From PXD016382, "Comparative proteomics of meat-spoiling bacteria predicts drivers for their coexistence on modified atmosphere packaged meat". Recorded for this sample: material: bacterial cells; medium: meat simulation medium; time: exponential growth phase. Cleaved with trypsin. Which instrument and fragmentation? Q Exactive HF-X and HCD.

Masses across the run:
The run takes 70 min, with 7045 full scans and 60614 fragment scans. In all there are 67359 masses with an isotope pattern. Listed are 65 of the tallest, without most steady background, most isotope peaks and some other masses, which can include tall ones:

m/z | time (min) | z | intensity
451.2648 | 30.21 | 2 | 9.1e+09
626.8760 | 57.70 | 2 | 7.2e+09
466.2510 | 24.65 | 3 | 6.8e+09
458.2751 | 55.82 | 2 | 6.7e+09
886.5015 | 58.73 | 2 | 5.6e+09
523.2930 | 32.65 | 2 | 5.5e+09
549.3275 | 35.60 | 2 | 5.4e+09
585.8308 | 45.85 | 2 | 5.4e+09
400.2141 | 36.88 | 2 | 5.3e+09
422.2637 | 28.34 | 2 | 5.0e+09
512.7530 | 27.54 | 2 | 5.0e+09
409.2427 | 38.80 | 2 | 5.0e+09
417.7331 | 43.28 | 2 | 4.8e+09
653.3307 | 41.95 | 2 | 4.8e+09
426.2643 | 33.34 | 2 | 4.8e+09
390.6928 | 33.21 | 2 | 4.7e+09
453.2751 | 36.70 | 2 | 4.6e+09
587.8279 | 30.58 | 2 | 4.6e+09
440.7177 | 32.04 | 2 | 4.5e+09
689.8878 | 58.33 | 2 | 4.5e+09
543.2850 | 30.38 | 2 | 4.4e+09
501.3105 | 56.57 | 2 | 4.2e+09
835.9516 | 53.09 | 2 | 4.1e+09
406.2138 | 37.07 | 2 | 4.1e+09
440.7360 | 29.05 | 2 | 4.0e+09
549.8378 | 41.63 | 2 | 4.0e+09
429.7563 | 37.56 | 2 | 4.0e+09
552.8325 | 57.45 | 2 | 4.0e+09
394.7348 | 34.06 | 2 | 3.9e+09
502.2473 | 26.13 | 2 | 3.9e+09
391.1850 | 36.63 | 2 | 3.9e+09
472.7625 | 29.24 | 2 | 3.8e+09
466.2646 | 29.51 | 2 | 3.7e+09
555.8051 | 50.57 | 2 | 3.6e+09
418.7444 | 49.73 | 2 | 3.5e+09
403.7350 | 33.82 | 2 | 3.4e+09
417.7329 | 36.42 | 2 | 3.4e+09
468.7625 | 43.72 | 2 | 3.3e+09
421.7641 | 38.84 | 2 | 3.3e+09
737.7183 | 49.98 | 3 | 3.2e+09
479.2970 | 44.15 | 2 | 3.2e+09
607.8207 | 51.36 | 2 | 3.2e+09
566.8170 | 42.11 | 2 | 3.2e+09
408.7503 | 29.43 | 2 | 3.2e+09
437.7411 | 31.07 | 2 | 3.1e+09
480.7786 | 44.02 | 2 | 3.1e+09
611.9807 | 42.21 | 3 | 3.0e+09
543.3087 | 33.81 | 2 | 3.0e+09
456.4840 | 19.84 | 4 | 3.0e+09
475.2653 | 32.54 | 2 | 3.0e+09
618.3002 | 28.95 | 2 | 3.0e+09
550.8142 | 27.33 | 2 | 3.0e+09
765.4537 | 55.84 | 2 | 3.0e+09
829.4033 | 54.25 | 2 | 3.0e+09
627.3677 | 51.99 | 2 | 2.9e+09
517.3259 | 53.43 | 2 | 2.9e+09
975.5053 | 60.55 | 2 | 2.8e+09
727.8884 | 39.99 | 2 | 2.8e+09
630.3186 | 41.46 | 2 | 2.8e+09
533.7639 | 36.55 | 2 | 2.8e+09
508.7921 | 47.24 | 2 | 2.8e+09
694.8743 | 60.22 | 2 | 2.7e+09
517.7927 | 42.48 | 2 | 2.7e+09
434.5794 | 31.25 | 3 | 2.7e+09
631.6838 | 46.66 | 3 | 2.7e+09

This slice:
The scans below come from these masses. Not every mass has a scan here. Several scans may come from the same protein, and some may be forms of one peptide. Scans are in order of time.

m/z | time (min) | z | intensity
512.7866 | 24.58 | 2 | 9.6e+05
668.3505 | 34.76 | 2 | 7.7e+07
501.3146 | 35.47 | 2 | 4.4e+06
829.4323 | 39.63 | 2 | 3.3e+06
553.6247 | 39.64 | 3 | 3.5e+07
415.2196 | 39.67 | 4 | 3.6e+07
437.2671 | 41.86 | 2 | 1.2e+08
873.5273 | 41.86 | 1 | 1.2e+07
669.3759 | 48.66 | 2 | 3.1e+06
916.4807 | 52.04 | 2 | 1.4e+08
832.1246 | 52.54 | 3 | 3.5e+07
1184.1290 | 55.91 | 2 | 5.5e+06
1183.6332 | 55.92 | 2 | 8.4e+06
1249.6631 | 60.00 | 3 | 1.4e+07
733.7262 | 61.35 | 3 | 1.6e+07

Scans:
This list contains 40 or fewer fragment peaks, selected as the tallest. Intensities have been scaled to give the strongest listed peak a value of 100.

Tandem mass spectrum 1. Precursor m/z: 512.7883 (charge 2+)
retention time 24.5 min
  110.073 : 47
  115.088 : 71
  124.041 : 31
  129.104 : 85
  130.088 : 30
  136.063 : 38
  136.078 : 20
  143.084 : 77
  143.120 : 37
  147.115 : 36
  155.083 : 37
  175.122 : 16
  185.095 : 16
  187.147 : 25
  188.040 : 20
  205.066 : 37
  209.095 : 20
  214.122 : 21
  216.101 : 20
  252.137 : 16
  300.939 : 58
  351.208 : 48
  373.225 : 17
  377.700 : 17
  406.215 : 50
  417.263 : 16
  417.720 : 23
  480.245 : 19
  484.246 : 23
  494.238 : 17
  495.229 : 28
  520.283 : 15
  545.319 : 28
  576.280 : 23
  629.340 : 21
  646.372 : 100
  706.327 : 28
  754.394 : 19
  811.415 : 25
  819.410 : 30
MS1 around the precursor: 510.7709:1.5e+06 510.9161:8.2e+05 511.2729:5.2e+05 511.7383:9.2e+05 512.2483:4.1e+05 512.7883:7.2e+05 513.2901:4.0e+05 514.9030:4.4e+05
Ion assignments: 129.104 y1-H2O+ | 130.088 y1-NH3+ | 147.115 y1+ | 209.095 b2+ | 252.137 a3+ | 373.225 y6++ | 417.263 y3+ | 545.319 y4+ | 629.340 y5-NH3+ | 646.372 y5+
Proposed peptides:
1. [-17.0265]-QPAVTQNRK | 99%
Protein: FAD-dependent oxidoreductase (KIJ12_03540, A0A9Q3SUZ9)

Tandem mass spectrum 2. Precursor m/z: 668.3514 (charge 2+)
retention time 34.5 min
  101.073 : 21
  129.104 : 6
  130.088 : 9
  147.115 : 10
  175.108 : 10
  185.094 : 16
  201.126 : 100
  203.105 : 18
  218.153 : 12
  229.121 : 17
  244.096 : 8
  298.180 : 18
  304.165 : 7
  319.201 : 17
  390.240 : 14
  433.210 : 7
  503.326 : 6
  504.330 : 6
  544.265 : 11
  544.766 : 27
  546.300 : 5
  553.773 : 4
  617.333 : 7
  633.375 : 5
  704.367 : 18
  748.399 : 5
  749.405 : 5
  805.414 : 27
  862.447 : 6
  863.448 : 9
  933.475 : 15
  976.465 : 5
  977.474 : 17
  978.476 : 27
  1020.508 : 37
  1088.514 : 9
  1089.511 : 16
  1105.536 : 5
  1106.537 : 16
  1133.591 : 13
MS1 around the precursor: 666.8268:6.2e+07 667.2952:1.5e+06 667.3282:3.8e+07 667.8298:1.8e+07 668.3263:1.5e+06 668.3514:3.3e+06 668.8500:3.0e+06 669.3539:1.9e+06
Ion assignments: 101.073 imm Q | 175.108 a2+ | 185.094 b2-H2O+ | 203.105 b2+ | 298.180 b3-H2O+ | 304.165 y2+ | 433.210 y3+ | 546.300 y4+ | 617.333 y5+ | 704.367 y6+ | 805.414 y7+ | 933.475 y8+ | 1020.508 y9+ | 1133.591 y10+
Proposed peptides:
1. TTLSQTSAIEER | 99%
Protein: FAD-dependent oxidoreductase (KIJ12_03540, A0A9Q3SUZ9)
Another precursor seems to contribute: DIQDNDELATAK [z=2] - 147.115 y1+ | 218.153 y2+ | 229.121 b2+ | 319.201 y3+ | 390.240 y4+ | 503.326 y5+ | 976.465 y9+

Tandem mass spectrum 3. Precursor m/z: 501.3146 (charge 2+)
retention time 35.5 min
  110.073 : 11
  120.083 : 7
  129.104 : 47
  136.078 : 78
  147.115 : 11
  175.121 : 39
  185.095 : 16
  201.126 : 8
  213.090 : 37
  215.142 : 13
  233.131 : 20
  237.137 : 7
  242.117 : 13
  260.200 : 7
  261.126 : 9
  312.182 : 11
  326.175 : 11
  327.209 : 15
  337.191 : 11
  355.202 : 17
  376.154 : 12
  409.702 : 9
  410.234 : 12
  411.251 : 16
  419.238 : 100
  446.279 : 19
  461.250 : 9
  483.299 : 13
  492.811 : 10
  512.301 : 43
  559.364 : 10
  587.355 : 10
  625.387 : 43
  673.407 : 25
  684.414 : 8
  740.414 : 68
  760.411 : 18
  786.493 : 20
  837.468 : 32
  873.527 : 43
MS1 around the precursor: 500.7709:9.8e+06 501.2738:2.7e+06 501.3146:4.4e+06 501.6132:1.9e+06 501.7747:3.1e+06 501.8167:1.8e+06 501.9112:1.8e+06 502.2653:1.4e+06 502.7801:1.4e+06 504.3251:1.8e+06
Ion assignments: 175.121 y1+ | 446.279 y4+ | 559.364 y5+ | 673.407 y6+ | 786.493 y7+ | 873.527 y8+
Proposed peptides:
1. KSLNIAISR | 99%
Protein: FAD-dependent oxidoreductase (KIJ12_03540, A0A9Q3SUZ9)
Another precursor seems to contribute: YPDLTVHR [z=2] - 261.126 b2+ | 312.182 y2+ | 376.154 b3+ | 411.251 y3+ | 512.301 y4+ | 625.387 y5+ | 740.414 y6+ | 837.468 y7+

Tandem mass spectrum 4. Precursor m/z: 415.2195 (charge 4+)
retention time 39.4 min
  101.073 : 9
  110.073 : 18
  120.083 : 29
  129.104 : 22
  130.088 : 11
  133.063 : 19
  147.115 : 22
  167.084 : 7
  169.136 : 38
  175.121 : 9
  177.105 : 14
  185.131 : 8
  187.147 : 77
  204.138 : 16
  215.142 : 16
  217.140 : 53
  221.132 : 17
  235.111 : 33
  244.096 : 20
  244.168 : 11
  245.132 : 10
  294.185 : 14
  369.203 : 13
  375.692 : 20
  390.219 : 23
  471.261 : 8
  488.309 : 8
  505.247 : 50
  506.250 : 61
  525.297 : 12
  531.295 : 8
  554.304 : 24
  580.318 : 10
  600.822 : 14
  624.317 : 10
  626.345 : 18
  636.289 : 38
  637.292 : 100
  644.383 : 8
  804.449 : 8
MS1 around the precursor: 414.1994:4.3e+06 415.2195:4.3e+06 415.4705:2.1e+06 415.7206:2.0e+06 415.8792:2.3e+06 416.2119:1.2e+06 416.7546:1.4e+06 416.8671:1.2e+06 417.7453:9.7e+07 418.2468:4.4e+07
Ion assignments: 101.073 imm Q | 110.073 imm H | 120.083 imm F | 129.104 y1-H2O+ | 130.088 y1-NH3+ | 147.115 y1+ | 187.147 a2+ | 215.142 b2+ | 294.185 y2+ | 471.261 y7++ | 554.304 y4+ | 600.822 y10++ | 804.449 y6+
Proposed peptides:
1. TIDQSTAHHLPYFK | 99%
Protein: FAD-dependent oxidoreductase (KIJ12_03540, A0A9Q3SUZ9)

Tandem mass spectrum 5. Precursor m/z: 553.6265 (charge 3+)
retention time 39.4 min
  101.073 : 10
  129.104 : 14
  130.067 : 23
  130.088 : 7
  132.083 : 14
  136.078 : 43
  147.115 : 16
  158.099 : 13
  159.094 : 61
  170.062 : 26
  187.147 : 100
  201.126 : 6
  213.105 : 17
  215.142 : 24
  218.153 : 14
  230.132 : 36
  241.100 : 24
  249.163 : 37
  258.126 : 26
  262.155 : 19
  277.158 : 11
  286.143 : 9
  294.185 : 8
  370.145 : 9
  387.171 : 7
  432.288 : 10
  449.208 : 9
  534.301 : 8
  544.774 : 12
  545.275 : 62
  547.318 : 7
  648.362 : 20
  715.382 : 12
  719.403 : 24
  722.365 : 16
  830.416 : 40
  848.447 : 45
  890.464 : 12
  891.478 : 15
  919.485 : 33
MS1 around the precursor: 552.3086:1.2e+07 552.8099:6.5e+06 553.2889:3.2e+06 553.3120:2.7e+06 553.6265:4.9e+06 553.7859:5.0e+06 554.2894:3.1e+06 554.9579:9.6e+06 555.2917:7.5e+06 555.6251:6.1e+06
Ion assignments: 130.088 y1-NH3+ | 136.078 imm Y | 147.115 y1+ | 187.147 a2+ | 215.142 b2+ | 277.158 y2-NH3+ | 294.185 y2+ | 722.365 y12++
Proposed peptides:
1. TIDQSTAHHLPYFK selected as M+1 | 25%
Protein: FAD-dependent oxidoreductase (KIJ12_03540, A0A9Q3SUZ9), if the peptide is right

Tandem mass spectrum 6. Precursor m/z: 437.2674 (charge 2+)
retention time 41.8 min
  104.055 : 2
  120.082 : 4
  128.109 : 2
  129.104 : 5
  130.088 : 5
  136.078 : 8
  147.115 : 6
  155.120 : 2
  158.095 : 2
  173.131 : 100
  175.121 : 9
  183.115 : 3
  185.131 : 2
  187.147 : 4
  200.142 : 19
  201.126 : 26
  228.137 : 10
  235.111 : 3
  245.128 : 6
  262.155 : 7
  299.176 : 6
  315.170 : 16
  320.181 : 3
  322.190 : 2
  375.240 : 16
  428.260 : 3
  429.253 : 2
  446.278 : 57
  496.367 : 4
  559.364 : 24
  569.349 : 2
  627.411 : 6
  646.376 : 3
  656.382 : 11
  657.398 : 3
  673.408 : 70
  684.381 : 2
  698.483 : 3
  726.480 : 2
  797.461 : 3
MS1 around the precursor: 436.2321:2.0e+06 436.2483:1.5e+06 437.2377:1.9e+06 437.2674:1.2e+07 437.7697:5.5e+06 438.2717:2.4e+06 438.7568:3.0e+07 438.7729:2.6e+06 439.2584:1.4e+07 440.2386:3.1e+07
Compared with scan 3, this peptide measures about 128.09 Da lighter. Recurring here: that scan's y1+, y4+, y5+ and y6+.
Ion assignments: 158.095 y1-NH3+ | 173.131 a2+ | 175.121 y1+ | 183.115 b2-H2O+ | 185.131 internal IA | 200.142 internal LN-CO | 201.126 b2+ | 228.137 internal LN | 245.128 y2-NH3+ | 262.155 y2+ | 299.176 internal NIA | 315.170 b3+ | 375.240 y3+ | 428.260 precursor-H2O++ | 429.253 y4-NH3+ | 446.278 y4+ | 559.364 y5+ | 656.382 y6-NH3+ | 673.408 y6+
Proposed peptides:
1. SLNIAISR | 99%
Protein: FAD-dependent oxidoreductase (KIJ12_03540, A0A9Q3SUZ9)

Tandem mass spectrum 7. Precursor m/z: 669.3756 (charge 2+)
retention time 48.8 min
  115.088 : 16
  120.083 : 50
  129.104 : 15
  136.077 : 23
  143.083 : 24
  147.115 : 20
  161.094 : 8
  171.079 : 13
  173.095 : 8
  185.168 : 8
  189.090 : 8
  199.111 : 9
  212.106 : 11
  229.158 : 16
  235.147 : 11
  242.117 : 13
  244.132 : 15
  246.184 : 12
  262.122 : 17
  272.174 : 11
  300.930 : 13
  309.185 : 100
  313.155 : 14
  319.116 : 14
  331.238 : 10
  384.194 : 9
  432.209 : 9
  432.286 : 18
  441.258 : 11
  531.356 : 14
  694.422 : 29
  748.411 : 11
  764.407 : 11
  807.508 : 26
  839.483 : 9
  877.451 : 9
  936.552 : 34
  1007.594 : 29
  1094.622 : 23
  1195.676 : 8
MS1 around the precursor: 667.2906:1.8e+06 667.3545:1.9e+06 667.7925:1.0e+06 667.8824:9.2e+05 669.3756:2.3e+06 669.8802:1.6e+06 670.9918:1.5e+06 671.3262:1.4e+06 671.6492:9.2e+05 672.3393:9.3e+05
Ion assignments: 115.088 a2+ | 129.104 y1-H2O+ | 136.077 imm Y | 143.083 b2+ | 147.115 y1+ | 161.094 internal TS-CO | 171.079 internal TS-H2O | 173.095 internal AT | 189.090 internal TS | 244.132 b3+ | 313.155 b4-H2O+ | 331.238 y3+ | 384.194 b5-H2O+ | 432.286 y4+ | 531.356 y5+ | 694.422 y6+ | 807.508 y7+ | 936.552 y8+ | 1007.594 y9+ | 1094.622 y10+ | 1195.676 y11+
Proposed peptides:
1. AATSAELYVTALK | 99%
Protein: FAD-dependent oxidoreductase (KIJ12_03540, A0A9Q3SUZ9)

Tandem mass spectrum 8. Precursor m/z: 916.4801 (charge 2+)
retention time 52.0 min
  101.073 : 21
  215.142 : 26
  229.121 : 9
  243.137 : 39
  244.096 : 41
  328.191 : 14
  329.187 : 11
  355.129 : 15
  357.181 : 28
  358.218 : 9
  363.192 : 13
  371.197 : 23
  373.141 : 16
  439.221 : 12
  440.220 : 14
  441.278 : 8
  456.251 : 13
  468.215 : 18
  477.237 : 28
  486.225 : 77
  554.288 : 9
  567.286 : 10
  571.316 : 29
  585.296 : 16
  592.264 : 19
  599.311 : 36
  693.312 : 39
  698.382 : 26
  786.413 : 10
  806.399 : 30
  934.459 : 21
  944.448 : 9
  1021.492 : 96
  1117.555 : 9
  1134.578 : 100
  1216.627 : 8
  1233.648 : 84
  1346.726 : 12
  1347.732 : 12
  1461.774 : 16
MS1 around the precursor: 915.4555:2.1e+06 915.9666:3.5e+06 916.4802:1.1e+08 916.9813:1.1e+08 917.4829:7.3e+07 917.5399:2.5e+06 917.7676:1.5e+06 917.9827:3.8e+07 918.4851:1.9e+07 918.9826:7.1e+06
Ion assignments: 101.073 imm Q | 215.142 a2+ | 229.121 internal DI | 243.137 b2+ | 244.096 internal QD | 328.191 internal DIV | 329.187 internal LSQ | 355.129 internal EQD-H2O | 357.181 internal QDI | 363.192 y3+ | 371.197 b3+ | 373.141 internal EQD | 441.278 internal DIVL | 456.251 internal QDIV | 468.215 b4-H2O+ | 477.237 y4+ | 486.225 b4+ | 571.316 a5+ | 592.264 y5+ | 599.311 b5+ | 693.312 y6+ | 698.382 b6+ | 786.413 y14-H2O++ | 806.399 y7+ | 934.459 y8+ | 1021.492 y9+ | 1117.555 y10-NH3+ | 1134.578 y10+ | 1216.627 y11-NH3+ | 1233.648 y11+ | 1346.726 y12+ | 1347.732 y12+ iso1 | 1461.774 y13+
Proposed peptides:
1. LEQDIVLSQLTDNSEK | 99%
Protein: FAD-dependent oxidoreductase (KIJ12_03540, A0A9Q3SUZ9)

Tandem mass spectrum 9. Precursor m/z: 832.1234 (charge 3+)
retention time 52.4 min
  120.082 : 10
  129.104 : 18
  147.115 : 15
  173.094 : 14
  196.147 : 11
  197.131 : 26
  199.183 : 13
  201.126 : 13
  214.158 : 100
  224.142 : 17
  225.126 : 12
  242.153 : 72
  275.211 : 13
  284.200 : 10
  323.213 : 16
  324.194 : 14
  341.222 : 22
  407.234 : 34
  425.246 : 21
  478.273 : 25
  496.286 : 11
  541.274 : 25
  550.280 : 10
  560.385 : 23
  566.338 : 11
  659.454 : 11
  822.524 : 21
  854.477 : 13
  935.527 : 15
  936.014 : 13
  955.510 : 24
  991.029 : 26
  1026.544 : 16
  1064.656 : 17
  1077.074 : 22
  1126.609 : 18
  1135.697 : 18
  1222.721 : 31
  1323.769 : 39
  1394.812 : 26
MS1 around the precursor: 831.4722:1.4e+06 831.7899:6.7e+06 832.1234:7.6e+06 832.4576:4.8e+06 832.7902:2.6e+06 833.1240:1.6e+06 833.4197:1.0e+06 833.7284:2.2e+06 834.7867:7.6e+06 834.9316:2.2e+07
Ion assignments: 129.104 y1-H2O+ | 147.115 y1+ | 173.094 internal TA | 201.126 internal VT | 214.158 a2+ | 224.142 b2-H2O+ | 225.126 b2-NH3+ | 242.153 b2+ | 275.211 y2+ | 323.213 b3-H2O+ | 324.194 b3-NH3+ | 341.222 b3+ | 425.246 b4-NH3+ | 496.286 b5-NH3+ | 560.385 y5+ | 566.338 b6-H2O+ | 659.454 y6+ | 822.524 y7+ | 854.477 y17++ | 955.510 y19++ | 991.029 y20++ | 1026.544 y21++ | 1064.656 y9+ | 1077.074 y22++ | 1126.609 y23++ | 1135.697 y10+ | 1222.721 y11+ | 1323.769 y12+ | 1394.812 y13+
Proposed peptides:
1. QIVTAASDGANAATSAELYVTALKK selected as M+1 | 99%
Protein: FAD-dependent oxidoreductase (KIJ12_03540, A0A9Q3SUZ9)

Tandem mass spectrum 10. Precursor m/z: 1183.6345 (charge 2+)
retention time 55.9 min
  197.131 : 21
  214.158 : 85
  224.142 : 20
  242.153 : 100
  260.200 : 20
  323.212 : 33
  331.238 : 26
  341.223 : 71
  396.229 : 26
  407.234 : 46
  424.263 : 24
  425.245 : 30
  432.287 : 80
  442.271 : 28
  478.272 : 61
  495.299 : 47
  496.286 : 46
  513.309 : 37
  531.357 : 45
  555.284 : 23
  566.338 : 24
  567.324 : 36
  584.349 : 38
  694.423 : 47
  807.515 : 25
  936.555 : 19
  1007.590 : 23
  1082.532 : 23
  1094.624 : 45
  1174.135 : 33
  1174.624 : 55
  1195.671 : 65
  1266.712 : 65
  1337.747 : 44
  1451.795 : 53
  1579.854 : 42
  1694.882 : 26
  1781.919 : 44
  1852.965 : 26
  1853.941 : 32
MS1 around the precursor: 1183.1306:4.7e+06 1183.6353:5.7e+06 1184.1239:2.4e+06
Ion assignments: 214.158 a2+ | 224.142 b2-H2O+ | 242.153 b2+ | 260.200 y2+ | 323.212 b3-H2O+ | 331.238 y3+ | 341.223 b3+ | 424.263 b4-H2O+ | 425.245 b4-NH3+ | 432.287 y4+ | 442.271 b4+ | 495.299 b5-H2O+ | 496.286 b5-NH3+ | 513.309 b5+ | 531.357 y5+ | 566.338 b6-H2O+ | 567.324 b6-NH3+ | 584.349 b6+ | 694.423 y6+ | 807.515 y7+ | 936.555 y8+ | 1007.590 y9+ | 1082.532 b12-NH3+ | 1094.624 y10+ | 1174.135 precursor-H2O++ | 1174.624 precursor-NH3++ | 1195.671 y11+ | 1266.712 y12+ | 1337.747 y13+ | 1451.795 y14+ | 1579.854 y16+ | 1694.882 y17+ | 1781.919 y18+ | 1852.965 y19+
Proposed peptides:
1. QIVTAASDGANAATSAELYVTALK selected as M+1 | 99%
Protein: FAD-dependent oxidoreductase (KIJ12_03540, A0A9Q3SUZ9)

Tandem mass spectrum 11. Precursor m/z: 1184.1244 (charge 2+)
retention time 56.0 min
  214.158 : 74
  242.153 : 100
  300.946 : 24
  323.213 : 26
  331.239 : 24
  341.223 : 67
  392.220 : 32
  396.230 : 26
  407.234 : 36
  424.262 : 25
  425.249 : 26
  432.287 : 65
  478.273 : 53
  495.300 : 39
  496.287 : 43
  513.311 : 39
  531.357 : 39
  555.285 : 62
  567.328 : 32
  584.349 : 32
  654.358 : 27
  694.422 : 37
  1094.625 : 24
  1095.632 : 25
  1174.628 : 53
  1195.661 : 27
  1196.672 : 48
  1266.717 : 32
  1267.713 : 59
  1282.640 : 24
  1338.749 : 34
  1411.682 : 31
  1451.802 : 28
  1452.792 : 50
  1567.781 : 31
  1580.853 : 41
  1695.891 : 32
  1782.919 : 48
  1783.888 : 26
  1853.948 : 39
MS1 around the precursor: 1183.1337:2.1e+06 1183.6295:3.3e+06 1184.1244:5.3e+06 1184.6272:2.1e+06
Ion assignments: 214.158 a2+ | 242.153 b2+ | 323.213 b3-H2O+ | 331.239 y3+ | 341.223 b3+ | 424.262 b4-H2O+ | 425.249 b4-NH3+ | 432.287 y4+ | 495.300 b5-H2O+ | 496.287 b5-NH3+ | 513.311 b5+ | 531.357 y5+ | 567.328 b6-NH3+ | 584.349 b6+ | 654.358 b7-NH3+ | 694.422 y6+ | 1094.625 y10+ | 1095.632 y10+ iso1 | 1174.628 precursor-H2O++ | 1266.717 y12+ | 1267.713 y12+ iso1 | 1452.792 y14+ | 1580.853 y16+ | 1853.948 y19+
Proposed peptides:
1. QIVTAASDGAN[+0.9840]AATSAELYVTALK selected as M+1 | 90%
Protein: FAD-dependent oxidoreductase (KIJ12_03540, A0A9Q3SUZ9)

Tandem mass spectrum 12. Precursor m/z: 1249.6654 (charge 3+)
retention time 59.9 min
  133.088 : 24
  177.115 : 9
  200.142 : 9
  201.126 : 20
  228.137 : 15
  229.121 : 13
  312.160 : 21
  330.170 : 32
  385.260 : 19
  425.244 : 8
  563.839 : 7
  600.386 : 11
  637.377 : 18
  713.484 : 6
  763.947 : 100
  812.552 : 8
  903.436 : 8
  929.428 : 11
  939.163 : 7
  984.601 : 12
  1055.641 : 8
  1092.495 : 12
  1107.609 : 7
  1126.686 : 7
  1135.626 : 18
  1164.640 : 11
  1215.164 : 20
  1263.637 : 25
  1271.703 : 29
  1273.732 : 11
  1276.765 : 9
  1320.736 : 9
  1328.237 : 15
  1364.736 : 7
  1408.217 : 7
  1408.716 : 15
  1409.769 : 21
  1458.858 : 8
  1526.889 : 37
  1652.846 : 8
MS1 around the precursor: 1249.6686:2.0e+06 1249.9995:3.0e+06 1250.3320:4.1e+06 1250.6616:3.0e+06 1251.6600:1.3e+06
Ion assignments: 200.142 internal NI-CO | 201.126 a2+ | 228.137 internal NI | 229.121 b2+ | 312.160 b3-H2O+ | 330.170 b3+ | 385.260 y3+ | 425.244 b4-H2O+ | 563.839 y11++ | 600.386 y5+ | 637.377 y12++ | 713.484 y6+ | 763.947 y15++ | 812.552 y7+ | 929.428 b8+ | 984.601 y9+ | 1055.641 y10+ | 1092.495 b9+ | 1107.609 y22++ | 1126.686 y11+ | 1164.640 y23++ | 1215.164 y24++ | 1271.703 y25++ | 1273.732 y12+ | 1328.237 y26++ | 1409.769 y27++ | 1526.889 y15+ | 1652.846 y31++
Proposed peptides:
1. DITLDENQYILTNSTGQSNIPGVFAAGDVISKPLR | 90%
Protein: FAD-dependent oxidoreductase (KIJ12_03540, A0A9Q3SUZ9)

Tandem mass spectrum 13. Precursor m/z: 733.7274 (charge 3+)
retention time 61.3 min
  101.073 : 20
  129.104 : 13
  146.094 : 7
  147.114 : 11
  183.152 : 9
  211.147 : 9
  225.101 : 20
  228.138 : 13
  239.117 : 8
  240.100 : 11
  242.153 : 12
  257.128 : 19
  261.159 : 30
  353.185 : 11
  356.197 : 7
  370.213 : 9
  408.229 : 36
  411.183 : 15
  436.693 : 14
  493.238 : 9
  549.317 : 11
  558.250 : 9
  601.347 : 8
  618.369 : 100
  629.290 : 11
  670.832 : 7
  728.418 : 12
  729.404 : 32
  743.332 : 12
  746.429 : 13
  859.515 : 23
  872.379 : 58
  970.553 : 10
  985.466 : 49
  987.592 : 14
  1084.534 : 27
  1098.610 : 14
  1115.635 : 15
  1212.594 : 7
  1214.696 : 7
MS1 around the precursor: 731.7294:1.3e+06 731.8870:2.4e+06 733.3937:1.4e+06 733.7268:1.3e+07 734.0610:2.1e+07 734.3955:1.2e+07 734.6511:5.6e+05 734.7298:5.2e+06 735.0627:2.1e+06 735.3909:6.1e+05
Ion assignments: 101.073 imm Q | 129.104 y1-H2O+ | 147.114 y1+ | 183.152 internal PI-CO | 211.147 internal PI | 225.101 b2+ | 228.138 internal VQ | 242.153 internal QL | 257.128 internal QQ | 261.159 y2+ | 356.197 internal VQQ | 370.213 internal QQL | 408.229 y3+ | 411.183 b3+ | 436.693 b7++ | 493.238 b8++ | 558.250 b4+ | 601.347 y5-NH3+ | 618.369 y5+ | 629.290 b5+ | 670.832 b11++ | 729.404 y6-NH3+ | 743.332 b6+ | 746.429 y6+ | 859.515 y7+ | 872.379 b7+ | 970.553 y8-NH3+ | 985.466 b8+ | 1084.534 b9+ | 1098.610 y9-NH3+ | 1115.635 y9+ | 1212.594 b10+ | 1214.696 y10+
Proposed peptides:
1. SHWFANELVQQLQPIFNK | 99%
Protein: FAD-dependent oxidoreductase (KIJ12_03540, A0A9Q3SUZ9)

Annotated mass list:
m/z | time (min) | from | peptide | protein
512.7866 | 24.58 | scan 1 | [-17.0265]-QPAVTQNRK | FAD-dependent oxidoreductase (A0A9Q3SUZ9)
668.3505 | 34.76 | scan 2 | TTLSQTSAIEER | FAD-dependent oxidoreductase (A0A9Q3SUZ9)
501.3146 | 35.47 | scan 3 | KSLNIAISR | FAD-dependent oxidoreductase (A0A9Q3SUZ9)
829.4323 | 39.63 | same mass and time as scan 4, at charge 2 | TIDQSTAHHLPYFK | FAD-dependent oxidoreductase (A0A9Q3SUZ9)
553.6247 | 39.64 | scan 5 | TIDQSTAHHLPYFK selected as M+1 (only a guess) | FAD-dependent oxidoreductase (A0A9Q3SUZ9), if the peptide is right
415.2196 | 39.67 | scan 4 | TIDQSTAHHLPYFK | FAD-dependent oxidoreductase (A0A9Q3SUZ9)
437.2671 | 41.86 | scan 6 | SLNIAISR | FAD-dependent oxidoreductase (A0A9Q3SUZ9)
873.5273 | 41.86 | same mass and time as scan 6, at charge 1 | SLNIAISR | FAD-dependent oxidoreductase (A0A9Q3SUZ9)
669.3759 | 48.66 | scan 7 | AATSAELYVTALK | FAD-dependent oxidoreductase (A0A9Q3SUZ9)
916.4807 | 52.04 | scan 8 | LEQDIVLSQLTDNSEK | FAD-dependent oxidoreductase (A0A9Q3SUZ9)
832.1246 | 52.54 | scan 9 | QIVTAASDGANAATSAELYVTALKK selected as M+1 | FAD-dependent oxidoreductase (A0A9Q3SUZ9)
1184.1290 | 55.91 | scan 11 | QIVTAASDGAN[+0.9840]AATSAELYVTALK selected as M+1 | FAD-dependent oxidoreductase (A0A9Q3SUZ9)
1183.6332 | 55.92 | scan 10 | QIVTAASDGANAATSAELYVTALK selected as M+1 | FAD-dependent oxidoreductase (A0A9Q3SUZ9)
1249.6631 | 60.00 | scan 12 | DITLDENQYILTNSTGQSNIPGVFAAGDVISKPLR | FAD-dependent oxidoreductase (A0A9Q3SUZ9)
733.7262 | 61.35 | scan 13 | SHWFANELVQQLQPIFNK | FAD-dependent oxidoreductase (A0A9Q3SUZ9)

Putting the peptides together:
- Scans 1, 2, 3, 4, 6, 7, 8, 9, 10, 11, 12 and 13: 11 peptides of FAD-dependent oxidoreductase (KIJ12_03540, A0A9Q3SUZ9). These scans cover residues 257-324, 333-387 and 411-424 of its 558 residues. Scan 5 may belong here too.